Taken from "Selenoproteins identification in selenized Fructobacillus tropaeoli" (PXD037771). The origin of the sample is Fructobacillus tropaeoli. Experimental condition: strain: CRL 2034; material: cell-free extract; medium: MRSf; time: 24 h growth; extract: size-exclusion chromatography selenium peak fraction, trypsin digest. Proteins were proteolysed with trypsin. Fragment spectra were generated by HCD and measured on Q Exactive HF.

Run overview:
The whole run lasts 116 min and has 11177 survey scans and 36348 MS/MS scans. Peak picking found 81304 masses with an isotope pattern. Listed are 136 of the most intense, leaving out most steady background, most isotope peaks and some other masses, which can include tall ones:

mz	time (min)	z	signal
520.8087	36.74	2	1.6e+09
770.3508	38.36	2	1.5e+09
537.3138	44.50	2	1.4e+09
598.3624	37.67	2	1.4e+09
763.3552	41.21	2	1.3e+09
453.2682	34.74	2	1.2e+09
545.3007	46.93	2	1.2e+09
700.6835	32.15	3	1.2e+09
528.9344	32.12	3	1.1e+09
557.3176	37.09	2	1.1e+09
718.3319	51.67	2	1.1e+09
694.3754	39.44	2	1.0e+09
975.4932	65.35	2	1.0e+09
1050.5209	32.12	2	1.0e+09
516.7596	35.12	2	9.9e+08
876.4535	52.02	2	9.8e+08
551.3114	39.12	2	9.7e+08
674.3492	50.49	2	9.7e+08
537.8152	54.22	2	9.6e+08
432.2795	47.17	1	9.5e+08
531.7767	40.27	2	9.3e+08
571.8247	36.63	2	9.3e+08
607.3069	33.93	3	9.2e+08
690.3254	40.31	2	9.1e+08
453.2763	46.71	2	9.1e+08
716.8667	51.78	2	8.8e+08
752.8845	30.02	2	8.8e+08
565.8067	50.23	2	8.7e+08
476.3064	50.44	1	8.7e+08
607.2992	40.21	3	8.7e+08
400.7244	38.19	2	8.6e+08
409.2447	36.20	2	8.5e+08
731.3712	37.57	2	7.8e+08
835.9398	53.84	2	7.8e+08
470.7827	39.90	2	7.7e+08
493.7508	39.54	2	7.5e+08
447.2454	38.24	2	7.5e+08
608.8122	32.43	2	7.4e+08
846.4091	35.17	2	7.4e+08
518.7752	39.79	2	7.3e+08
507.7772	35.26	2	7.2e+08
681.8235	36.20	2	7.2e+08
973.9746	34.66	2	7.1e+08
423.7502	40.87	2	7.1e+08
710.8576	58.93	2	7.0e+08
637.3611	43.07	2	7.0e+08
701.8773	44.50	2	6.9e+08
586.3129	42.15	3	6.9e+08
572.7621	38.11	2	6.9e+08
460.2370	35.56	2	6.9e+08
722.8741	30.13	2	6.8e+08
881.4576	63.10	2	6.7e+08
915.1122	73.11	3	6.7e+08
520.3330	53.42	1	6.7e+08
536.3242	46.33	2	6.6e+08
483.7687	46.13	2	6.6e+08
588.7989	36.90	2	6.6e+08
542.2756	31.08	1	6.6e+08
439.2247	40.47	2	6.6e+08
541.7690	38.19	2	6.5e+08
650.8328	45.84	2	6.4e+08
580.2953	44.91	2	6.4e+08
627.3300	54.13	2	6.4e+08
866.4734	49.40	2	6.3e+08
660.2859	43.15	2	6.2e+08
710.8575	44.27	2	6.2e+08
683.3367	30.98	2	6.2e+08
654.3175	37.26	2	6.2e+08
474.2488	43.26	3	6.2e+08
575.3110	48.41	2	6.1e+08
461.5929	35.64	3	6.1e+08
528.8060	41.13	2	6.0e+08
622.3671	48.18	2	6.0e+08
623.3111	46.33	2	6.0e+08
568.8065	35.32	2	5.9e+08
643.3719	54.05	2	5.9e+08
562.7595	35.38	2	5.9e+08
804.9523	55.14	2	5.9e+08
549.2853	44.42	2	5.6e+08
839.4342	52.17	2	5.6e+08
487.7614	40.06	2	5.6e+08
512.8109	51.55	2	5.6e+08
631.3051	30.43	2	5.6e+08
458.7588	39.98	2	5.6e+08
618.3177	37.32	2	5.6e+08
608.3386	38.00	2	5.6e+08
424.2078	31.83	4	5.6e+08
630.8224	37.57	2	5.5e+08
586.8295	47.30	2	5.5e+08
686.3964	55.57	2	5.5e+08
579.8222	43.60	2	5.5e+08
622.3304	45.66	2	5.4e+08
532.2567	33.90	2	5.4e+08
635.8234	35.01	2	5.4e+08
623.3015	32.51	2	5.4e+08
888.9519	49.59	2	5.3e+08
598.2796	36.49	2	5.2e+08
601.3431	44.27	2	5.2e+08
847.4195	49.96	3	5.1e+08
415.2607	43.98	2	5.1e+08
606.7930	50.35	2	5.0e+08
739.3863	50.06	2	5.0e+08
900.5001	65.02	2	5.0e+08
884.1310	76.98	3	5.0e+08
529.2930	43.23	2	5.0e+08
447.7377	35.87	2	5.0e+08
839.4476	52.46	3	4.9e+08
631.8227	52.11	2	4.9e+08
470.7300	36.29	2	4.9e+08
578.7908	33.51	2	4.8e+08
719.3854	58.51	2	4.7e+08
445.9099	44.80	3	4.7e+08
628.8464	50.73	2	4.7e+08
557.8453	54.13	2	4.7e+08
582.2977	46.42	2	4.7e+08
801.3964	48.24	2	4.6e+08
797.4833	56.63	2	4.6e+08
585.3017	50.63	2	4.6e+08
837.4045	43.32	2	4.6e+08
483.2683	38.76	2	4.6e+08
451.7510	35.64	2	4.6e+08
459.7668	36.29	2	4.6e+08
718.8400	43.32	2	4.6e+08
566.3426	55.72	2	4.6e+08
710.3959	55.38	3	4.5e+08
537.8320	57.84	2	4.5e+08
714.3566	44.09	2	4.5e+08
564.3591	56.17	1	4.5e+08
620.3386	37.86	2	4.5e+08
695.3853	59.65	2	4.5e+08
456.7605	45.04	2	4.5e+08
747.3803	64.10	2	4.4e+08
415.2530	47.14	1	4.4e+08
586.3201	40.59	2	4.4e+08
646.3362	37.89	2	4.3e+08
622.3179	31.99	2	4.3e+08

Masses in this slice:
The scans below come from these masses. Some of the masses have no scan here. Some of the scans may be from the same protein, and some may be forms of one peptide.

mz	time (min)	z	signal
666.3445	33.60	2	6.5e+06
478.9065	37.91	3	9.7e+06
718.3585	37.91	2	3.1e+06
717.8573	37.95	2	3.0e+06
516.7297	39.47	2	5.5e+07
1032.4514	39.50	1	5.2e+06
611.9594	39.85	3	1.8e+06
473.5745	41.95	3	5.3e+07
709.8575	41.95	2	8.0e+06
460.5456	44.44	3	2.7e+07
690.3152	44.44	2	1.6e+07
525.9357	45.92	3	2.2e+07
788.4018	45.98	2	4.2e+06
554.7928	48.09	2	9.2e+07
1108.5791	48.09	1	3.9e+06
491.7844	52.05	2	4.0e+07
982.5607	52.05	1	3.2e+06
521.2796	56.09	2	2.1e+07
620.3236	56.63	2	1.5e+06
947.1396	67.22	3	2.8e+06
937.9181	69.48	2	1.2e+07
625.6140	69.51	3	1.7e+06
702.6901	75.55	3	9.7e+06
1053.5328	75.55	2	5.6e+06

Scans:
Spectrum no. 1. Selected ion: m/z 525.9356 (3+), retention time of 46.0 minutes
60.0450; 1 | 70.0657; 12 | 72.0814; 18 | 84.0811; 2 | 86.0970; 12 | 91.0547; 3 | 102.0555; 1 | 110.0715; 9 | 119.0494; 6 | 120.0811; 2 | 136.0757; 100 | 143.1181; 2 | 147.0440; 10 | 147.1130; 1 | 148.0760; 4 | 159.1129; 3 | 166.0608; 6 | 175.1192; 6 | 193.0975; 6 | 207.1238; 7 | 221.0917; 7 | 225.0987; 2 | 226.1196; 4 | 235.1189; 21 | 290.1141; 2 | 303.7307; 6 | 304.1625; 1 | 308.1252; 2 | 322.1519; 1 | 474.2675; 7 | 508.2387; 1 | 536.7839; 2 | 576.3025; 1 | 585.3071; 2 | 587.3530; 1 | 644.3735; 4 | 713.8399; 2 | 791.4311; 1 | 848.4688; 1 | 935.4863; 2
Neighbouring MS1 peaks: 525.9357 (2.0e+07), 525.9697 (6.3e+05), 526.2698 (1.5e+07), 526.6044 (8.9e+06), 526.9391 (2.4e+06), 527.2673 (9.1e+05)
Suggested sequence: YGSVPHSGFGLGLER
Certainty: 0.99
Source protein: Asparagine--tRNA ligase (asnS, A0A3F3H614)
Annotated peaks: 60.0450: Imm-S, 70.0657: Imm-P, 72.0814: Imm-V, 86.0970: Imm-L/I, 102.0555: Imm-E, 110.0715: Imm-H, 120.0811: Imm-F, 136.0757: Imm-Y, 175.1192: y(1), 193.0975: a(2), 207.1238: int PH-CO, 221.0917: b(2), 225.0987: int HS, 235.1189: int PH, 290.1141: b(3)-H2O, 304.1625: y(2), 308.1252: b(3), 322.1519: int PHS, 474.2675: y(4), 536.7839: y(10)^2, 576.3025: y(11)-H2O^2, 585.3071: y(11)^2, 587.3530: y(5), 644.3735: y(6), 791.4311: y(7), 848.4688: y(8), 935.4863: y(9)

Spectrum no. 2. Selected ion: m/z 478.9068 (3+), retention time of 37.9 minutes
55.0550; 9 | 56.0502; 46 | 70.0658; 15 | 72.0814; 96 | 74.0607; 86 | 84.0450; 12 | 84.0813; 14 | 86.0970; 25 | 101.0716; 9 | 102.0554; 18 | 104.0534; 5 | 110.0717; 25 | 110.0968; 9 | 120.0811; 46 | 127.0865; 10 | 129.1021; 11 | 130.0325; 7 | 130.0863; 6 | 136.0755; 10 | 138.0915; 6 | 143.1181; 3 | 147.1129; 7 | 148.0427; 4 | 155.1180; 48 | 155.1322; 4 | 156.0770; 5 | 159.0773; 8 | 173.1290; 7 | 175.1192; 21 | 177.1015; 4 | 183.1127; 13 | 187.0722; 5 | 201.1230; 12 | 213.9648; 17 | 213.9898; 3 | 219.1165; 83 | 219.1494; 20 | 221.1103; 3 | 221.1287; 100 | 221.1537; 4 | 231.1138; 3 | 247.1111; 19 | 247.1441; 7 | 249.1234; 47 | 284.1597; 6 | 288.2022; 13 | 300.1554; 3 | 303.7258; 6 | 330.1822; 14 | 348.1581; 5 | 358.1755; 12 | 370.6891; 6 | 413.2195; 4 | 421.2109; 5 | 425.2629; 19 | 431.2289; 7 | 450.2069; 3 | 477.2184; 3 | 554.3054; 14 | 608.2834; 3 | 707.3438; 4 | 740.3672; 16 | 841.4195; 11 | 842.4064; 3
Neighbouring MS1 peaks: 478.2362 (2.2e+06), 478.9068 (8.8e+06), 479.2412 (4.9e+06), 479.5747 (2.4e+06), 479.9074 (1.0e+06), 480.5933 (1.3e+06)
Suggested sequence: M(+15.99)VTFVTGEEHIR
Certainty: 0.99
Source protein: Asparagine--tRNA ligase (asnS, A0A3F3H614)
Annotated peaks: 72.0814: Imm-V, 74.0607: Imm-T, 84.0450: Imm-E-H2O, 86.0970: Imm-L/I, 102.0554: Imm-E, 104.0534: Imm-M, 110.0717: Imm-H, 120.0811: Imm-F, 175.1192: y(1), 183.1127: b(2)-CH4SO, 219.1165: a(2), 247.1111: b(2), 284.1597: b(3)-CH4SO, 288.2022: y(2), 348.1581: b(3), 370.6891: y(6)^2, 421.2109: y(7)^2, 425.2629: y(3), 431.2289: b(4)-CH4SO, 477.2184: b(4)-H2O, 554.3054: y(4), 740.3672: y(6), 841.4195: y(7)

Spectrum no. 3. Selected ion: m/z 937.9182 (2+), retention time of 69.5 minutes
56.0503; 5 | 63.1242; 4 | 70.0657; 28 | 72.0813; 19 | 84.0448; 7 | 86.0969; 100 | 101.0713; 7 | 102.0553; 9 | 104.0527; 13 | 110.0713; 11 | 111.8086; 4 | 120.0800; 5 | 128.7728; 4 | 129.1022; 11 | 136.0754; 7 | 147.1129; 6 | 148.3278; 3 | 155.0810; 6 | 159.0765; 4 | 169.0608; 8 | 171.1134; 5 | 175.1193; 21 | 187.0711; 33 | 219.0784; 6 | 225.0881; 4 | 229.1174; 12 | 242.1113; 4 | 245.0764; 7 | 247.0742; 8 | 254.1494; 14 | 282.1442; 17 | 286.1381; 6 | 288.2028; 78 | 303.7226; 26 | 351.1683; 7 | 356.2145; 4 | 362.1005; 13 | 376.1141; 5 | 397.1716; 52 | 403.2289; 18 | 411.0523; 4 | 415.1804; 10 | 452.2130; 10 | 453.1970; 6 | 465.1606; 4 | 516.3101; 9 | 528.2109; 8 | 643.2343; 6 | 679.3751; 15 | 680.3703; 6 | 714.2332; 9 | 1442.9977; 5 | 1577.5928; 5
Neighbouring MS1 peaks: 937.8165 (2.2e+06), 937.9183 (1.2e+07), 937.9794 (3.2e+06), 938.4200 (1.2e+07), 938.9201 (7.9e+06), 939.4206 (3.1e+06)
Suggested sequence: EGLDMDEYGWYLDLR
Certainty: 0.99
Source protein: Asparagine--tRNA ligase (asnS, A0A3F3H614)
Annotated peaks: 84.0448: Imm-E-H2O, 86.0969: Imm-L/I, 102.0553: a(1), 104.0527: Imm-M, 136.0754: Imm-Y, 159.0765: a(2), 169.0608: b(2)-H2O, 171.1134: int GL, 175.1193: y(1), 187.0711: b(2), 219.0784: int DM-CO, 229.1174: int LD, 245.0764: int DE, 247.0742: int DM, 282.1442: b(3)-H2O, 286.1381: int GLD, 288.2028: y(2), 362.1005: int DMD, 376.1141: int MDE, 397.1716: b(4)-H2O, 403.2289: y(3), 415.1804: b(4), 465.1606: int DEYG, 516.3101: y(4), 528.2109: b(5)-H2O, 643.2343: b(6)-H2O, 679.3751: y(5)

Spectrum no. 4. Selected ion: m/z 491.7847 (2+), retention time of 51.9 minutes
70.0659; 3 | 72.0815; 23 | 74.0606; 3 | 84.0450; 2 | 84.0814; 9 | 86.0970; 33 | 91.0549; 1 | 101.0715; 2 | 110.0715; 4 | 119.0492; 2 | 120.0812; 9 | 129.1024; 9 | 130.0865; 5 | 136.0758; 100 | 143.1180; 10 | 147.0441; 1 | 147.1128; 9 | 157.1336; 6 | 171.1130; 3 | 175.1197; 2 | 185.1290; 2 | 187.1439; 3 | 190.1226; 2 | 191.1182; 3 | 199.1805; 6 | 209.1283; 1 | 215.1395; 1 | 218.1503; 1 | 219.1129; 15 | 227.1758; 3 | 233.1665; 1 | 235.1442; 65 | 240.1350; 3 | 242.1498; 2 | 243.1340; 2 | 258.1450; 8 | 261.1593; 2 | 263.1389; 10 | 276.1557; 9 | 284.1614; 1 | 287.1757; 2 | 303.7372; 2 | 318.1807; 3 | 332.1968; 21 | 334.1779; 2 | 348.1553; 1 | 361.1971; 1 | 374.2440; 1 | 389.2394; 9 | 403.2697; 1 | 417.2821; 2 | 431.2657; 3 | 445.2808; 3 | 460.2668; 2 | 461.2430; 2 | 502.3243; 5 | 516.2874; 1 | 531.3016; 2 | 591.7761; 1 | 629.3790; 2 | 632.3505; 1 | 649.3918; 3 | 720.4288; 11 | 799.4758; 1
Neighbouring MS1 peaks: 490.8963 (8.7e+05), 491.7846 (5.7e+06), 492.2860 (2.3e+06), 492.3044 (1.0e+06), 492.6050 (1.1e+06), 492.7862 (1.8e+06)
Suggested sequence: YVAFLIEK
Certainty: 0.99
Source protein: Asparagine--tRNA ligase (asnS, A0A3F3H614)
Annotated peaks: 72.0815: Imm-V, 84.0450: Imm-E-H2O, 84.0814: Imm-K-NH3, 86.0970: Imm-L/I, 120.0812: Imm-F, 129.1024: y(1)-H2O, 130.0865: y(1)-NH3, 136.0758: Imm-Y, 143.1180: int VA-CO, 147.1128: y(1), 171.1130: int VA, 191.1182: int AF-CO, 199.1805: int LI-CO, 215.1395: int IE-CO, 219.1129: int AF, 227.1758: int LI, 233.1665: int FL-CO, 235.1442: a(2), 243.1340: int IE, 258.1450: y(2)-H2O, 261.1593: int FL, 263.1389: b(2), 276.1557: y(2), 318.1807: int VAF, 332.1968: int AFL, 334.1779: b(3), 374.2440: int FLI, 389.2394: y(3), 431.2657: int VAFL, 445.2808: int AFLI, 502.3243: y(4), 649.3918: y(5), 720.4288: y(6)

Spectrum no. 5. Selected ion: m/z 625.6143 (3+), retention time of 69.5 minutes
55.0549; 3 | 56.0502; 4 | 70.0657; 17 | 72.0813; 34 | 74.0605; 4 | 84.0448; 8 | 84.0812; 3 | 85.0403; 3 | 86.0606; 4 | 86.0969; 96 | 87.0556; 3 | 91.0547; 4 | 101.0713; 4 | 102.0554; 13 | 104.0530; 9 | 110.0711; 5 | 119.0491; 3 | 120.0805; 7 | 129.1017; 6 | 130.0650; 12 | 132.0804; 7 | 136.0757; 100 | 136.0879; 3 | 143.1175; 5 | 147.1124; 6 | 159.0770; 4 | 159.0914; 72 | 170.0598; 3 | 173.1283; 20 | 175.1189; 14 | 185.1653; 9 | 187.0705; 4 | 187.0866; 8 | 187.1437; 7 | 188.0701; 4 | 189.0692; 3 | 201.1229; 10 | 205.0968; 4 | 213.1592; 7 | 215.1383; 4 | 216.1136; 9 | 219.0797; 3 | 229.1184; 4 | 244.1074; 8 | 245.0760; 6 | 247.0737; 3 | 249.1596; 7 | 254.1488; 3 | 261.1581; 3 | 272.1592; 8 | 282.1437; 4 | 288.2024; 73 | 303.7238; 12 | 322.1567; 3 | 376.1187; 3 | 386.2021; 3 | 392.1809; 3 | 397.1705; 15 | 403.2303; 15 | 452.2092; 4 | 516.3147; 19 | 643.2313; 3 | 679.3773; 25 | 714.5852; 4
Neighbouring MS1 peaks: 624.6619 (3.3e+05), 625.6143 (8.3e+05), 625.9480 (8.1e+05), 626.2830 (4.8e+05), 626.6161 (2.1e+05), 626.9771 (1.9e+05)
The same neutral mass as scan 3, in a different charge state and at about the same time. Recurring here: that scan's b(2), y(1), y(2), y(3), y(4) and y(5).
Suggested sequence: EGLDMDEYGWYLDLR
Certainty: 0.90
Source protein: Asparagine--tRNA ligase (asnS, A0A3F3H614)
Annotated peaks: 84.0448: Imm-E-H2O, 86.0969: Imm-L/I, 102.0554: a(1), 104.0530: Imm-M, 136.0757: Imm-Y, 159.0770: a(2), 159.0914: Imm-W, 175.1189: y(1), 187.0705: b(2), 201.1229: int LD-CO, 216.1136: int GW-CO, 219.0797: int DM-CO, 229.1184: int LD, 244.1074: int GW, 245.0760: int DE, 247.0737: int DM, 272.1592: a(3), 282.1437: b(3)-H2O, 288.2024: y(2), 376.1187: int MDE, 386.2021: y(3)-NH3, 392.1809: int YLD, 397.1705: b(4)-H2O, 403.2303: y(3), 516.3147: y(4), 679.3773: y(5)

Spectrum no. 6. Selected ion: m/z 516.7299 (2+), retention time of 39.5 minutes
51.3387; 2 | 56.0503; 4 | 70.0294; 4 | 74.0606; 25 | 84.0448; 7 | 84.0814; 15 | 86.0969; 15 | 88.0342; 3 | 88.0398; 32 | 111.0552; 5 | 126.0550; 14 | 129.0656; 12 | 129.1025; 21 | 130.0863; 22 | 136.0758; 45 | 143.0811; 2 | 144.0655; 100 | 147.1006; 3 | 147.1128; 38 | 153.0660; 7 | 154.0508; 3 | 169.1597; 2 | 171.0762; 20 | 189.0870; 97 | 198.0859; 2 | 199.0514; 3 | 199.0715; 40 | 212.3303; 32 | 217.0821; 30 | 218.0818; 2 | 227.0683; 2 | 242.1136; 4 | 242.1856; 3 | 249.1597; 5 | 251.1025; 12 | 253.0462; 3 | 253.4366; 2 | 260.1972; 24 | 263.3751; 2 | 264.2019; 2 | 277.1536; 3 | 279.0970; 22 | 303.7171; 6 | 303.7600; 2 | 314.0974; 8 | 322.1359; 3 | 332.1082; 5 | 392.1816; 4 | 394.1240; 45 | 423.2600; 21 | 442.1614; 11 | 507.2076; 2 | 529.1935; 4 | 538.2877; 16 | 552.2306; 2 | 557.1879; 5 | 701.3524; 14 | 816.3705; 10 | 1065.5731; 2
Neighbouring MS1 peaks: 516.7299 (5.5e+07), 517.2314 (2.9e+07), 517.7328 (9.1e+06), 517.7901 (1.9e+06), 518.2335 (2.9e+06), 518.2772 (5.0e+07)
Suggested sequence: DTDYDYLK
Certainty: 0.99
Source protein: Asparagine--tRNA ligase (asnS, A0A3F3H614)
Annotated peaks: 74.0606: Imm-T, 84.0814: Imm-K-NH3, 86.0969: Imm-L/I, 88.0398: a(1), 129.1025: y(1)-H2O, 130.0863: y(1)-NH3, 136.0758: Imm-Y, 147.1128: y(1), 189.0870: a(2), 199.0715: b(2)-H2O, 217.0821: b(2), 242.1856: y(2)-H2O, 249.1597: int YL-CO, 251.1025: int DY-CO, 260.1972: y(2), 277.1536: int YL, 279.0970: int DY, 314.0974: b(3)-H2O, 332.1082: b(3), 392.1816: int DYL, 394.1240: int DYD, 423.2600: y(3), 442.1614: int YDY, 538.2877: y(4), 557.1879: int DYDY, 701.3524: y(5), 816.3705: y(6)

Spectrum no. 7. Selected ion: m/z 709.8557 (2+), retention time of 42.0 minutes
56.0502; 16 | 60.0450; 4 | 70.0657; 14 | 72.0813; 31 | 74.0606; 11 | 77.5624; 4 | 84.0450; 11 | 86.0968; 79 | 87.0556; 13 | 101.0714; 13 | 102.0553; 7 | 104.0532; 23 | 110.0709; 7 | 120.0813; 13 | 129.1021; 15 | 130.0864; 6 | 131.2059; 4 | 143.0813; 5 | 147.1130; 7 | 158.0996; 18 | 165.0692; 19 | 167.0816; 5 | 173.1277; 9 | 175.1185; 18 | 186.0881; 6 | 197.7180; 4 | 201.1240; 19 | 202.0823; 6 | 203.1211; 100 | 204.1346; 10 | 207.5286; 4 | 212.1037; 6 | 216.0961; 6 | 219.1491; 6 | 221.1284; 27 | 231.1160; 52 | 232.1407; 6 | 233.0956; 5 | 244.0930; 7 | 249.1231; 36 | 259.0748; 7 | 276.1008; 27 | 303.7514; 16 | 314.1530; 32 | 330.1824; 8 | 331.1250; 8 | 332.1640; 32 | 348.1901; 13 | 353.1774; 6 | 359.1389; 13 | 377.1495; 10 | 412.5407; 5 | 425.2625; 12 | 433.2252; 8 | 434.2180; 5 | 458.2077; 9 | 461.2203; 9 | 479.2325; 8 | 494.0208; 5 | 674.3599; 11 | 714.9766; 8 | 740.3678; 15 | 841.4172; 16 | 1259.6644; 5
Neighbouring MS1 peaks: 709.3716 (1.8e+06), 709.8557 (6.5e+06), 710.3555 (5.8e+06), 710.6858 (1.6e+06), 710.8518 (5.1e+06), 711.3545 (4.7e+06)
Relative to scan 2, the neutral mass is about 16.00 Da lighter. Recurring here: that scan's y(1), y(3), y(6) and y(7). Moved by the same mass: scan 2's b(2) to 231.1160, b(3) to 332.1640.
Suggested sequence: MVTFVTGEEHIR
Certainty: 0.99
Source protein: Asparagine--tRNA ligase (asnS, A0A3F3H614)
Annotated peaks: 72.0813: Imm-V, 74.0606: Imm-T, 84.0450: Imm-E-H2O, 86.0968: Imm-L/I, 102.0553: Imm-E, 104.0532: Imm-M, 110.0709: Imm-H, 120.0813: Imm-F, 173.1277: int VT-CO, 175.1185: y(1), 201.1240: int VT, 203.1211: a(2), 221.1284: int TF-CO, 231.1160: b(2), 249.1231: int TF, 314.1530: b(3)-H2O, 330.1824: int VTF-H2O, 332.1640: b(3), 348.1901: int VTF, 425.2625: y(3), 461.2203: b(4)-H2O, 479.2325: b(4), 740.3678: y(6), 841.4172: y(7)

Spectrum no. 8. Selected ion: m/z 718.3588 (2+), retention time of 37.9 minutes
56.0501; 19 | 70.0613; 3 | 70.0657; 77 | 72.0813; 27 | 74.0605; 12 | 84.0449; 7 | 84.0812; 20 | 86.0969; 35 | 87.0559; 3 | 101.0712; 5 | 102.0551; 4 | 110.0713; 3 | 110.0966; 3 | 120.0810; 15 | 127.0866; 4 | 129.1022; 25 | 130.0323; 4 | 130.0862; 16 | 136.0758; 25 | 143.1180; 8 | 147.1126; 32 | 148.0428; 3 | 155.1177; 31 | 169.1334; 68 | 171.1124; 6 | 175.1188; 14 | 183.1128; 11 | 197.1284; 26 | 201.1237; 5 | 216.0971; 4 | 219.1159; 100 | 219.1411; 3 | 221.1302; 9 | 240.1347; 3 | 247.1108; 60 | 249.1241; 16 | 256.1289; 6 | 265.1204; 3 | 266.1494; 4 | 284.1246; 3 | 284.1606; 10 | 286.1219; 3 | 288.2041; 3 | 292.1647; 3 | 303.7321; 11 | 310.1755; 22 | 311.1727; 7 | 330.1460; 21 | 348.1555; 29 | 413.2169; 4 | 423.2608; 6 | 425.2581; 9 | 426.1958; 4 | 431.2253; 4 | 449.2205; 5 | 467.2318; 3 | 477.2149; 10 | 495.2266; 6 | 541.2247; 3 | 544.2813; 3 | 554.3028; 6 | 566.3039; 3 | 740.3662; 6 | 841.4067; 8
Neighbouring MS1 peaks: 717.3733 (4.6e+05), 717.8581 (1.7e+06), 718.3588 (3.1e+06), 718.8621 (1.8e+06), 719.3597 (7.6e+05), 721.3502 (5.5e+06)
Suggested sequence: M(+15.99)VTFVTGEEHIR picked at isotope +1
Certainty: 0.99
Source protein: Asparagine--tRNA ligase (asnS, A0A3F3H614)
Annotated peaks: 72.0813: Imm-V, 74.0605: Imm-T, 84.0449: Imm-E-H2O, 86.0969: Imm-L/I, 102.0551: Imm-E, 110.0713: Imm-H, 120.0810: Imm-F, 175.1188: y(1), 183.1128: b(2)-CH4SO, 219.1159: a(2), 247.1108: b(2), 284.1606: b(3)-CH4SO, 288.2041: y(2), 330.1460: b(3)-H2O, 348.1555: b(3), 425.2581: y(3), 431.2253: b(4)-CH4SO, 467.2318: a(4), 477.2149: b(4)-H2O, 495.2266: b(4), 544.2813: y(9)^2, 554.3028: y(4), 740.3662: y(6), 841.4067: y(7)

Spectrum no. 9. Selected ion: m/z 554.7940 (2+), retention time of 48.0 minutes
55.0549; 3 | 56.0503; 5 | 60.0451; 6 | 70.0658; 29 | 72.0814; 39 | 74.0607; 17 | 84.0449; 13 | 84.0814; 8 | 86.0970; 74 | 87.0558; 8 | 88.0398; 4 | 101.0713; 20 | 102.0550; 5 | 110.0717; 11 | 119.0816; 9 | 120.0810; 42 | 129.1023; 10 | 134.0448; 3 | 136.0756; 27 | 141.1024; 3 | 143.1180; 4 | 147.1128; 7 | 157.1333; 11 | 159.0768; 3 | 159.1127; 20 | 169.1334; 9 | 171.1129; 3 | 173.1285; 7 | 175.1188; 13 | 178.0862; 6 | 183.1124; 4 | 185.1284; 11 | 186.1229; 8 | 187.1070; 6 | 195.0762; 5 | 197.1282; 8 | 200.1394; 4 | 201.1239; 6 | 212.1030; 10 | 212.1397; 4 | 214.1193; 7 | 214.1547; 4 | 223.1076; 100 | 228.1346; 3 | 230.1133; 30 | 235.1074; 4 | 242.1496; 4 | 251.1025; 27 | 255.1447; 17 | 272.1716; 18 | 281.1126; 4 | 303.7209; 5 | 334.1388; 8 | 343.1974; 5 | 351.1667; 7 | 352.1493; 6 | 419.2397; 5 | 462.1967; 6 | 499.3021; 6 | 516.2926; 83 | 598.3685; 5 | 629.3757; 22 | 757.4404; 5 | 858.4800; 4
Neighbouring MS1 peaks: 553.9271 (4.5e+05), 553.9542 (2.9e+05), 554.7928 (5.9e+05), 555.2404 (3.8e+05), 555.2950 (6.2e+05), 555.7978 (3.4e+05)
Suggested sequence: SYTQLPFPR
Certainty: 0.99
Source protein: Asparagine--tRNA ligase (asnS, A0A3F3H614)
Annotated peaks: 60.0451: a(1), 70.0658: Imm-P, 74.0607: Imm-T, 84.0449: Imm-Q-NH3, 86.0970: Imm-L/I, 101.0713: Imm-Q, 120.0810: Imm-F, 136.0756: Imm-Y, 175.1188: y(1), 212.1030: int TQ-H2O, 214.1547: int QL-CO, 223.1076: a(2), 230.1133: int TQ, 242.1496: int QL, 251.1025: b(2), 255.1447: y(2)-NH3, 272.1716: y(2), 334.1388: b(3)-H2O, 343.1974: int TQL, 352.1493: b(3), 419.2397: y(3), 462.1967: b(4)-H2O, 516.2926: y(4), 629.3757: y(5), 757.4404: y(6), 858.4800: y(7)

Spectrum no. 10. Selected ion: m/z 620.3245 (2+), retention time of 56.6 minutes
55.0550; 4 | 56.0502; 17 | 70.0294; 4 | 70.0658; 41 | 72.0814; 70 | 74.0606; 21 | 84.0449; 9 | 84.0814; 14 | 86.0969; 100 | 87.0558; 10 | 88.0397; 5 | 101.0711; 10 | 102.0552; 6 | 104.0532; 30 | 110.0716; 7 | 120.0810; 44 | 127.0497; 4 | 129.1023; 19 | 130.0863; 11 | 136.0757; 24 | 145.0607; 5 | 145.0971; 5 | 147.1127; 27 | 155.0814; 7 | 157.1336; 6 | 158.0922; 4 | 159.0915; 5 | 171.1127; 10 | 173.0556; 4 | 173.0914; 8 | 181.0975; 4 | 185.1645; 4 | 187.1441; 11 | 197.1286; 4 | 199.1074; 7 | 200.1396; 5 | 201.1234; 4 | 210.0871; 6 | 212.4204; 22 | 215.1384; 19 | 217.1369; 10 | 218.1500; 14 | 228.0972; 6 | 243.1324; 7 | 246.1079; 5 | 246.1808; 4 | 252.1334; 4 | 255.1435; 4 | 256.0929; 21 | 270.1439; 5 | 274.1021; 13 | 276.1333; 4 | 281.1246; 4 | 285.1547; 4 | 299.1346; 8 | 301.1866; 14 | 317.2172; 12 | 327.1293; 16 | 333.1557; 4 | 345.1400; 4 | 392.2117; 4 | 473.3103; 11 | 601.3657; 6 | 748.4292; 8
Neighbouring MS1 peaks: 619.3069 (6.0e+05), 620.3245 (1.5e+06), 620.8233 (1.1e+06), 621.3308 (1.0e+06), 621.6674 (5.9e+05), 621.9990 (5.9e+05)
Suggested sequence: DGTAFFQGVVAK
Certainty: 0.99
Source protein: Asparagine--tRNA ligase (asnS, A0A3F3H614)
Annotated peaks: 72.0814: Imm-V, 74.0606: Imm-T, 84.0449: Imm-Q-NH3, 84.0814: Imm-K-NH3, 88.0397: a(1), 101.0711: Imm-Q, 120.0810: Imm-F, 129.1023: y(1)-H2O, 130.0863: y(1)-NH3, 145.0607: a(2), 147.1127: y(1), 173.0556: b(2), 200.1396: y(2)-H2O, 201.1234: y(2)-NH3, 218.1500: y(2), 246.1079: a(3), 256.0929: b(3)-H2O, 274.1021: b(3), 285.1547: int QGV, 301.1866: y(6)^2, 317.2172: y(3), 327.1293: b(4)-H2O, 333.1557: int FQG, 345.1400: b(4), 473.3103: y(5), 601.3657: y(6), 748.4292: y(7)

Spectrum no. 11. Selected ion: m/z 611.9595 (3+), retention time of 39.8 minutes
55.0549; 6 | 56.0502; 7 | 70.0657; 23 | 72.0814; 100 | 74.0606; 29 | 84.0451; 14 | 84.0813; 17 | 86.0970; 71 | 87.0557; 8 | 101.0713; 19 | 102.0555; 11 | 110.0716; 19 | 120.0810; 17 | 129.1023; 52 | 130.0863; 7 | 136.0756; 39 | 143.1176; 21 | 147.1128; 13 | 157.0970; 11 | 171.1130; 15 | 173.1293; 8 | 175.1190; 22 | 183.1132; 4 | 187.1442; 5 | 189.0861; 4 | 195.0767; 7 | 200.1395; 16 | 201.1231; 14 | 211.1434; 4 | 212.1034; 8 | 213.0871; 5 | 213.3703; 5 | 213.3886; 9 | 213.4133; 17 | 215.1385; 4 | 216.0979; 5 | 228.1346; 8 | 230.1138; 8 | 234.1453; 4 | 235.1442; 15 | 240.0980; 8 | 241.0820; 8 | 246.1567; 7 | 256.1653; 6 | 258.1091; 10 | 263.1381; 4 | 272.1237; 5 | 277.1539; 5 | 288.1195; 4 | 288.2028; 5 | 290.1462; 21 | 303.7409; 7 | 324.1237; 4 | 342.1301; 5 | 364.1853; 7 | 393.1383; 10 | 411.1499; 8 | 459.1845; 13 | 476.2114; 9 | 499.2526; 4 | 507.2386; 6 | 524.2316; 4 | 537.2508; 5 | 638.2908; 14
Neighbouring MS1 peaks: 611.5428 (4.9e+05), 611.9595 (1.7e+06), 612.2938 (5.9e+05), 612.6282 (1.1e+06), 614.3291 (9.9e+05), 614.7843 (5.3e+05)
Suggested sequence: QETSLYVTGEIHADDR
Certainty: 0.90
Source protein: Asparagine--tRNA ligase (asnS, A0A3F3H614)
Annotated peaks: 72.0814: Imm-V, 74.0606: Imm-T, 84.0451: Imm-E-H2O, 86.0970: Imm-L/I, 101.0713: a(1), 102.0555: Imm-E, 110.0716: Imm-H, 136.0756: Imm-Y, 173.1293: int SL-CO, 175.1190: y(1), 183.1132: int SL-H2O, 189.0861: int TS, 201.1231: int SL, 230.1138: a(2), 235.1442: int YV-CO, 240.0980: b(2)-H2O, 241.0820: b(2)-NH3, 258.1091: b(2), 263.1381: int YV, 277.1539: int LY, 288.1195: int TGE, 290.1462: y(2), 342.1301: b(3)-NH3, 364.1853: int SLY, 459.1845: y(4)-NH3, 476.2114: y(4), 507.2386: y(9)^2

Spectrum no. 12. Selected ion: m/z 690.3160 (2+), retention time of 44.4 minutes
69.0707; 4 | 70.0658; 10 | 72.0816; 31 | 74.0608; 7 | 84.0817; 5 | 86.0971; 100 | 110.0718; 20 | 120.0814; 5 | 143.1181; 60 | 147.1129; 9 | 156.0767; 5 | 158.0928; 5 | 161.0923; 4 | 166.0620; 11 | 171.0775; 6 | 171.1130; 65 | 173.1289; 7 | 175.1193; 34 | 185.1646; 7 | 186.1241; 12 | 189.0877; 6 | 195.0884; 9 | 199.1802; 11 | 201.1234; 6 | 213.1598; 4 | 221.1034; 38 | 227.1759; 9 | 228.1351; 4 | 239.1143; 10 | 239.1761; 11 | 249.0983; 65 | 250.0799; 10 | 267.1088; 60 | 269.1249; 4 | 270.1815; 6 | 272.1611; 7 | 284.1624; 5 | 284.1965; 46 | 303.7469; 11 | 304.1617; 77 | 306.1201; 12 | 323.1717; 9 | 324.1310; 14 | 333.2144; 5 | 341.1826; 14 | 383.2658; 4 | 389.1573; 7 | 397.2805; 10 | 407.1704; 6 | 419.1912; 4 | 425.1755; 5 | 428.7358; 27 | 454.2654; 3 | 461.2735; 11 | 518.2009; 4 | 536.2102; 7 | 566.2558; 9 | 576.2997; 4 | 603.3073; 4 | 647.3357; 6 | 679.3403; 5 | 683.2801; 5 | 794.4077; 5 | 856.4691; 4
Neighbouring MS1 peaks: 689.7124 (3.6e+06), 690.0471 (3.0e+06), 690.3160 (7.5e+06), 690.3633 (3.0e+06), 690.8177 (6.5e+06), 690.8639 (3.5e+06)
Suggested sequence: EHGTEFLFDER
Certainty: 0.99
Source protein: Asparagine--tRNA ligase (asnS, A0A3F3H614)
Annotated peaks: 74.0608: Imm-T, 86.0971: Imm-L/I, 110.0718: Imm-H, 120.0814: Imm-F, 158.0928: y(1)-NH3, 175.1193: y(1), 195.0884: int HG, 239.1143: a(2), 249.0983: b(2)-H2O, 267.1088: b(2), 304.1617: y(2), 306.1201: b(3)-H2O, 324.1310: b(3), 407.1704: b(4)-H2O, 419.1912: y(3), 425.1755: b(4), 536.2102: b(5)-H2O, 566.2558: y(4), 679.3403: y(5), 683.2801: b(6)-H2O
Probably mixed in: AVIIVGGATGSIGDPRPTTER, charge 3, m/z 689.71; its peaks: 171.1130: b(2), 284.1965: b(3), 397.2805: b(4), 603.3073: y(5), 856.4691: y(7)

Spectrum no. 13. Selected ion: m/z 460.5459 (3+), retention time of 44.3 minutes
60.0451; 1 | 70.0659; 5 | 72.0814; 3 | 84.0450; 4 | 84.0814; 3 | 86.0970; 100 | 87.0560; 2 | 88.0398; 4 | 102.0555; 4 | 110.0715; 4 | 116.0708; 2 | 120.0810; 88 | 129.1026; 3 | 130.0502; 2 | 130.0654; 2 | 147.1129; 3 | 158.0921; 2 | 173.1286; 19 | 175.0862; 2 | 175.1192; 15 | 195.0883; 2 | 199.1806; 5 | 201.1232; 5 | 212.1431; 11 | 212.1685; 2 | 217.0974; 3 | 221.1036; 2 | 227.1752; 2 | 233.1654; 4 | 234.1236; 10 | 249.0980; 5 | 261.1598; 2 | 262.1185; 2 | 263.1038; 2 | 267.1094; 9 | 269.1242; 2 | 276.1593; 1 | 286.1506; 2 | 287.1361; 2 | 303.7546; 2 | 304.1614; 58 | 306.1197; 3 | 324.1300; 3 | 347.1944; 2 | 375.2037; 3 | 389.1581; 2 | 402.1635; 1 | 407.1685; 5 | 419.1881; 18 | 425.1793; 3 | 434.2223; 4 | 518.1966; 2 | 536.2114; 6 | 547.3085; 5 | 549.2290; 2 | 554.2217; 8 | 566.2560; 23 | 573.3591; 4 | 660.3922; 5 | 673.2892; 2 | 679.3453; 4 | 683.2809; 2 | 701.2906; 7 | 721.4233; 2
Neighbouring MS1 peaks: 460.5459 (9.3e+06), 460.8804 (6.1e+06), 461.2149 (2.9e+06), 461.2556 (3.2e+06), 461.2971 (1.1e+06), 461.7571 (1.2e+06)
The same neutral mass as scan 12, in a different charge state and at about the same time. The peaks in common include scan 12's b(2), b(3), b(4), y(1), y(2), y(3), y(4) and y(5).
Suggested sequence: EHGTEFLFDER
Certainty: 0.99
Source protein: Asparagine--tRNA ligase (asnS, A0A3F3H614)
Annotated peaks: 84.0450: Imm-E-H2O, 86.0970: Imm-L/I, 88.0398: Imm-D, 102.0555: a(1), 110.0715: Imm-H, 120.0810: Imm-F, 158.0921: y(1)-NH3, 175.1192: y(1), 195.0883: int HG, 233.1654: int FL-CO, 249.0980: b(2)-H2O, 261.1598: int FL, 263.1038: int FD, 267.1094: b(2), 286.1506: y(2)-H2O, 287.1361: y(2)-NH3, 304.1614: y(2), 306.1197: b(3)-H2O, 324.1300: b(3), 402.1635: y(3)-NH3, 407.1685: b(4)-H2O, 419.1881: y(3), 425.1793: b(4), 536.2114: b(5)-H2O, 549.2290: y(4)-NH3, 554.2217: b(5), 566.2560: y(4), 679.3453: y(5), 683.2809: b(6)-H2O, 701.2906: b(6)
Probably mixed in: NFLLSAEK, charge 2, m/z 461.26; its peaks: 147.1129: y(1), 262.1185: b(2), 347.1944: y(3), 375.2037: b(3), 434.2223: y(4), 547.3085: y(5), 660.3922: y(6)

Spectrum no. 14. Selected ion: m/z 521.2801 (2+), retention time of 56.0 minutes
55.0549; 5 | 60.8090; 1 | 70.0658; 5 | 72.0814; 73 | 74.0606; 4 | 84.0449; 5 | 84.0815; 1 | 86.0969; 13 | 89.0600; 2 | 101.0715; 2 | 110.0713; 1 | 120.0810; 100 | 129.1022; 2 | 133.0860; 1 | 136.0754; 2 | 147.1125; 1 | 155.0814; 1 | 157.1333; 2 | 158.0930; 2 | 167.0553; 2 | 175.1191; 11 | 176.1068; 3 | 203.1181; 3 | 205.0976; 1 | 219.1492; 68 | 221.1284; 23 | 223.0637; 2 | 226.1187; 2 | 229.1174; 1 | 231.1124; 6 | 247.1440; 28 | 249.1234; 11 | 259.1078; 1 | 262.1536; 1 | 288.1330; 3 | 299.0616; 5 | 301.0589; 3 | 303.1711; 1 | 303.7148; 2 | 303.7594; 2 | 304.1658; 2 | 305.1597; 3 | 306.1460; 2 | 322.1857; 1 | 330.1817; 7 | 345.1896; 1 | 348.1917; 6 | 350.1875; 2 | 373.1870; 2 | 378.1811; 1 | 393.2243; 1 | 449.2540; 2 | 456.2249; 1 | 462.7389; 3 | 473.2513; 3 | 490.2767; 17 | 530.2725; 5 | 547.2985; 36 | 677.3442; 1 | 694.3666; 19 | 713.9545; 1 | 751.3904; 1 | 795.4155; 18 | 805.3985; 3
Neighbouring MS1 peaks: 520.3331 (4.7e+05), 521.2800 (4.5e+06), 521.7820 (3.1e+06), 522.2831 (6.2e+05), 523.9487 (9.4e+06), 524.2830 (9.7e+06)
Suggested sequence: VFTFGPAFR
Certainty: 0.99
Source protein: Asparagine--tRNA ligase (asnS, A0A3F3H614)
Annotated peaks: 70.0658: Imm-P, 72.0814: Imm-V, 74.0606: Imm-T, 120.0810: Imm-F, 155.0814: int GP, 158.0930: y(1)-NH3, 175.1191: y(1), 205.0976: int FG, 219.1492: a(2), 221.1284: int FT-CO, 226.1187: int GPA, 231.1124: int FT-H2O, 247.1440: b(2), 249.1234: int FT, 288.1330: int TFG-H2O, 305.1597: y(2)-NH3, 306.1460: int TFG, 322.1857: y(2), 330.1817: b(3)-H2O, 348.1917: b(3), 373.1870: int FGPA, 393.2243: y(3), 462.7389: y(8)-H2O^2, 473.2513: y(4)-NH3, 490.2767: y(4), 530.2725: y(5)-NH3, 547.2985: y(5), 677.3442: y(6)-NH3, 694.3666: y(6), 795.4155: y(7)

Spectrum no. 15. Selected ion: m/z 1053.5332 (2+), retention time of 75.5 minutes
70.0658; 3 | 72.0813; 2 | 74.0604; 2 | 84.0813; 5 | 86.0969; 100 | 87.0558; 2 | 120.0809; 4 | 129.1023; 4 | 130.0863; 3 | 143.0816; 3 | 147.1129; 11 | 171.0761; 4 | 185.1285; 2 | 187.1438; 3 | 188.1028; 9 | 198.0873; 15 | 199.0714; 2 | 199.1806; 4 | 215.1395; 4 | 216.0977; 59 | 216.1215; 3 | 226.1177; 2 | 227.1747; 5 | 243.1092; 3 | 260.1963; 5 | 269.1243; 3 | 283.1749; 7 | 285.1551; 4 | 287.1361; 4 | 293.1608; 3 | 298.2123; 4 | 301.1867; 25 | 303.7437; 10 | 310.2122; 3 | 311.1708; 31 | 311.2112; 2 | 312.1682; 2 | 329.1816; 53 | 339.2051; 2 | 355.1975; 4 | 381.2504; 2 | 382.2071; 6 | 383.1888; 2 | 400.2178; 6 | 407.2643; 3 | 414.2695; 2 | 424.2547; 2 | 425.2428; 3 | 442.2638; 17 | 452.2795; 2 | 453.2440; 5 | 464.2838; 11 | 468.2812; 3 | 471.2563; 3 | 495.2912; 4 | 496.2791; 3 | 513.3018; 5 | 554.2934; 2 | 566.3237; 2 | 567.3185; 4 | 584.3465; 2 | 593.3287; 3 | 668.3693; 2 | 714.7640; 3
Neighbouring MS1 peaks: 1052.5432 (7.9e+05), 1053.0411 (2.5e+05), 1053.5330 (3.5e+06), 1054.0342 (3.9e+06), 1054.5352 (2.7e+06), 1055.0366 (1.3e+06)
Suggested sequence: NTLIAATYEFFNQEGFIK
Certainty: 0.99
Source protein: Asparagine--tRNA ligase (asnS, A0A3F3H614)
Annotated peaks: 74.0604: Imm-T, 84.0813: Imm-K-NH3, 86.0969: Imm-L/I, 87.0558: a(1), 120.0809: Imm-F, 129.1023: y(1)-H2O, 130.0863: y(1)-NH3, 143.0816: int AA, 147.1129: y(1), 185.1285: int IA, 187.1438: int TL-CO, 188.1028: a(2), 198.0873: b(2)-H2O, 199.0714: b(2)-NH3, 199.1806: int LI-CO, 215.1395: int TL, 216.0977: b(2), 227.1747: int LI, 243.1092: int NQ, 260.1963: y(2), 298.2123: int LIA, 301.1867: a(3), 311.1708: b(3)-H2O, 329.1816: b(3), 407.2643: y(3), 414.2695: a(4), 424.2547: b(4)-H2O, 425.2428: b(4)-NH3, 442.2638: b(4), 464.2838: y(4), 495.2912: b(5)-H2O, 496.2791: b(5)-NH3, 513.3018: b(5), 566.3237: b(6)-H2O, 567.3185: b(6)-NH3, 593.3287: y(5)

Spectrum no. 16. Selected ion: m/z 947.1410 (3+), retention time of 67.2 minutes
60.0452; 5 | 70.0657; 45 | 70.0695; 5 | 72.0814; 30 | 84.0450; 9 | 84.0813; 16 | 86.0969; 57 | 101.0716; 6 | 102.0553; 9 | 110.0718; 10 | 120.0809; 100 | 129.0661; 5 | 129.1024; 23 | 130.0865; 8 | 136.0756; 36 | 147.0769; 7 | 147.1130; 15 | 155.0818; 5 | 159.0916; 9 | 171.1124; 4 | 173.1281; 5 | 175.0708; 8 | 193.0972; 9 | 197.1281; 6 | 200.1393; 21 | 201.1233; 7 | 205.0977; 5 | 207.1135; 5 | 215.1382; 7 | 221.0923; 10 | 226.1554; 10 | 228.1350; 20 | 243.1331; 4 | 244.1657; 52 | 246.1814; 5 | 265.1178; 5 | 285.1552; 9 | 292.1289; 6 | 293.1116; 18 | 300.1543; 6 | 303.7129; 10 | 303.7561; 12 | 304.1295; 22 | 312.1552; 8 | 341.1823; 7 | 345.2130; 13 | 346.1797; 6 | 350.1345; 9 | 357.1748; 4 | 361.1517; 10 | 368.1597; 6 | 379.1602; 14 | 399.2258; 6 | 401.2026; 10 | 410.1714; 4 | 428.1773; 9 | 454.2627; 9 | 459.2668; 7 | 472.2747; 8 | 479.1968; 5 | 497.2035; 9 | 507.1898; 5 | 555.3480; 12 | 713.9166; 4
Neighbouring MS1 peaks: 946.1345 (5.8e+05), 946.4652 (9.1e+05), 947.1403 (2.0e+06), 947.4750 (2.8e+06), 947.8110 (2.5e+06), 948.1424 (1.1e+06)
Suggested sequence: SSFGYEISITGLEVIGESHDYPITPK
Certainty: 0.60
Source protein: Asparagine--tRNA ligase (asnS, A0A3F3H614), if the peptide is right
Annotated peaks: 60.0452: a(1), 70.0657: Imm-P, 72.0814: Imm-V, 84.0450: Imm-E-H2O, 84.0813: Imm-K-NH3, 86.0969: Imm-L/I, 102.0553: Imm-E, 110.0718: Imm-H, 120.0809: Imm-F, 129.1024: y(1)-H2O, 130.0865: y(1)-NH3, 136.0756: Imm-Y, 147.0769: a(2), 147.1130: y(1), 171.1124: int GL, 173.1281: int IS-CO, 175.0708: b(2), 193.0972: int GY-CO, 197.1281: int IT-H2O, 201.1233: int IS, 205.0977: int FG, 215.1382: int IT, 221.0923: int GY, 226.1554: y(2)-H2O, 243.1331: int EI, 244.1657: y(2), 265.1178: int YE-CO, 292.1289: int SFG, 293.1116: int YE, 300.1543: int GLE, 304.1295: b(3)-H2O, 345.2130: y(3), 350.1345: int GYE, 361.1517: b(4)-H2O, 368.1597: int FGY, 379.1602: b(4), 399.2258: int GLEV, 401.2026: int TGLE, 497.2035: int FGYE, 555.3480: y(5)

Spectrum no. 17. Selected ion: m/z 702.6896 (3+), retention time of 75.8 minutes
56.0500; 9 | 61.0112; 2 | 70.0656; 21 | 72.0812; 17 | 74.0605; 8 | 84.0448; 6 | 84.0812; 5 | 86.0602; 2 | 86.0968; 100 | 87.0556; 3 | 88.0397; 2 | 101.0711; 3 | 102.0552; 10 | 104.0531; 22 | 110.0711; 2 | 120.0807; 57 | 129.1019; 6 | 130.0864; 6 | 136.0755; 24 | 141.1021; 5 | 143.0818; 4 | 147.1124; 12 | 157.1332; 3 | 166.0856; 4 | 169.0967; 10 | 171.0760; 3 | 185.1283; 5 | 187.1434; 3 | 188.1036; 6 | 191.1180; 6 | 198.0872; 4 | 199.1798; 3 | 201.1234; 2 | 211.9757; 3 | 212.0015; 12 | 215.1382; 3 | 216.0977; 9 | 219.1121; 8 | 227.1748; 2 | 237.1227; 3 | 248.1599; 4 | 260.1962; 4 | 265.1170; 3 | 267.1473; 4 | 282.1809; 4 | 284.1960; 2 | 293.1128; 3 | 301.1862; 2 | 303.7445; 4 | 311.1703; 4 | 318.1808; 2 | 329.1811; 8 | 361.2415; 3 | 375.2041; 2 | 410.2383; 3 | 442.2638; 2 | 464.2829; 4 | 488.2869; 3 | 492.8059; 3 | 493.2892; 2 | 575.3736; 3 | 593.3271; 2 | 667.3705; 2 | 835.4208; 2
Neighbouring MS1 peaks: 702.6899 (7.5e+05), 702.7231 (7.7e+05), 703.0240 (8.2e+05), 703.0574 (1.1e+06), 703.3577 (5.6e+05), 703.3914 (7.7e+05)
Same neutral mass as scan 15, at another charge and at about the same time. The peaks in common include that scan's b(2), b(3), b(4), y(1), y(2), y(4) and y(5).
Suggested sequence: NTLIAATYEFFNQEGFIK
Certainty: 0.90
Source protein: Asparagine--tRNA ligase (asnS, A0A3F3H614)
Annotated peaks: 74.0605: y(1)^2, 84.0448: Imm-E-H2O, 84.0812: Imm-K-NH3, 86.0968: Imm-L/I, 87.0556: a(1), 101.0711: Imm-Q, 102.0552: Imm-E, 120.0807: Imm-F, 129.1019: y(1)-H2O, 130.0864: y(1)-NH3, 136.0755: Imm-Y, 143.0818: int AA, 147.1124: y(1), 157.1332: int IA-CO, 185.1283: int IA, 187.1434: int TL-CO, 188.1036: a(2), 198.0872: b(2)-H2O, 199.1798: int LI-CO, 215.1382: int TL, 216.0977: b(2), 227.1748: int LI, 237.1227: int TY-CO, 260.1962: y(2), 265.1170: int TY, 293.1128: int YE, 301.1862: a(3), 311.1703: b(3)-H2O, 329.1811: b(3), 442.2638: b(4), 464.2829: y(4), 593.3271: y(5), 667.3705: b(7)-H2O, 835.4208: y(7)
Probably mixed in: FAVGISDSTMLPAIQTLLTK, charge 3, m/z 702.72; its peaks: 219.1121: b(2), 248.1599: y(2), 318.1808: b(3), 361.2415: y(3), 375.2041: b(4), 488.2869: b(5), 575.3736: y(5)

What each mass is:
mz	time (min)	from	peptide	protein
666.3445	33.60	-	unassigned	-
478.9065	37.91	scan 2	M(+15.99)VTFVTGEEHIR	asnS
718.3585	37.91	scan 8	M(+15.99)VTFVTGEEHIR picked at isotope +1	asnS
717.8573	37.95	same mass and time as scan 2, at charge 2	M(+15.99)VTFVTGEEHIR	asnS
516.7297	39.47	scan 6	DTDYDYLK	asnS
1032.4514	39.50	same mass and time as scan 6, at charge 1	DTDYDYLK	asnS
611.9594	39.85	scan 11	QETSLYVTGEIHADDR	asnS
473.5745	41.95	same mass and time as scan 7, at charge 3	MVTFVTGEEHIR	asnS
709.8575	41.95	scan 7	MVTFVTGEEHIR	asnS
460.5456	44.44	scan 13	EHGTEFLFDER	asnS
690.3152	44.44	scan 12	EHGTEFLFDER	asnS
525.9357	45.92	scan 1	YGSVPHSGFGLGLER	asnS
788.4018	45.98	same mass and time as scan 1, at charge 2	YGSVPHSGFGLGLER	asnS
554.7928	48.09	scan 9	SYTQLPFPR	asnS
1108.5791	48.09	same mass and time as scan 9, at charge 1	SYTQLPFPR	asnS
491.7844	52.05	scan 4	YVAFLIEK	asnS
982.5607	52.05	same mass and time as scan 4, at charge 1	YVAFLIEK	asnS
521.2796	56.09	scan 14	VFTFGPAFR	asnS
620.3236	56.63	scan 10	DGTAFFQGVVAK	asnS
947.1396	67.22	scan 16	SSFGYEISITGLEVIGESHDYPITPK (uncertain)	asnS, if the peptide is right
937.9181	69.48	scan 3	EGLDMDEYGWYLDLR	asnS
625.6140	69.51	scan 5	EGLDMDEYGWYLDLR	asnS
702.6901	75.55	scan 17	NTLIAATYEFFNQEGFIK	asnS
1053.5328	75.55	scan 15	NTLIAATYEFFNQEGFIK	asnS

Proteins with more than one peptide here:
- Scans 1, 2, 3, 4, 5, 6, 7, 8, 9, 10, 11, 12, 13, 14, 15 and 17: 11 peptides of Asparagine--tRNA ligase (asnS, A0A3F3H614). These scans cover residues 44-55, 71-86, 113-123, 140-157, 204-212, 247-254, 275-283, 367-374, 380-394 and 396-422 of its 470 residues. Scan 16 may belong here too.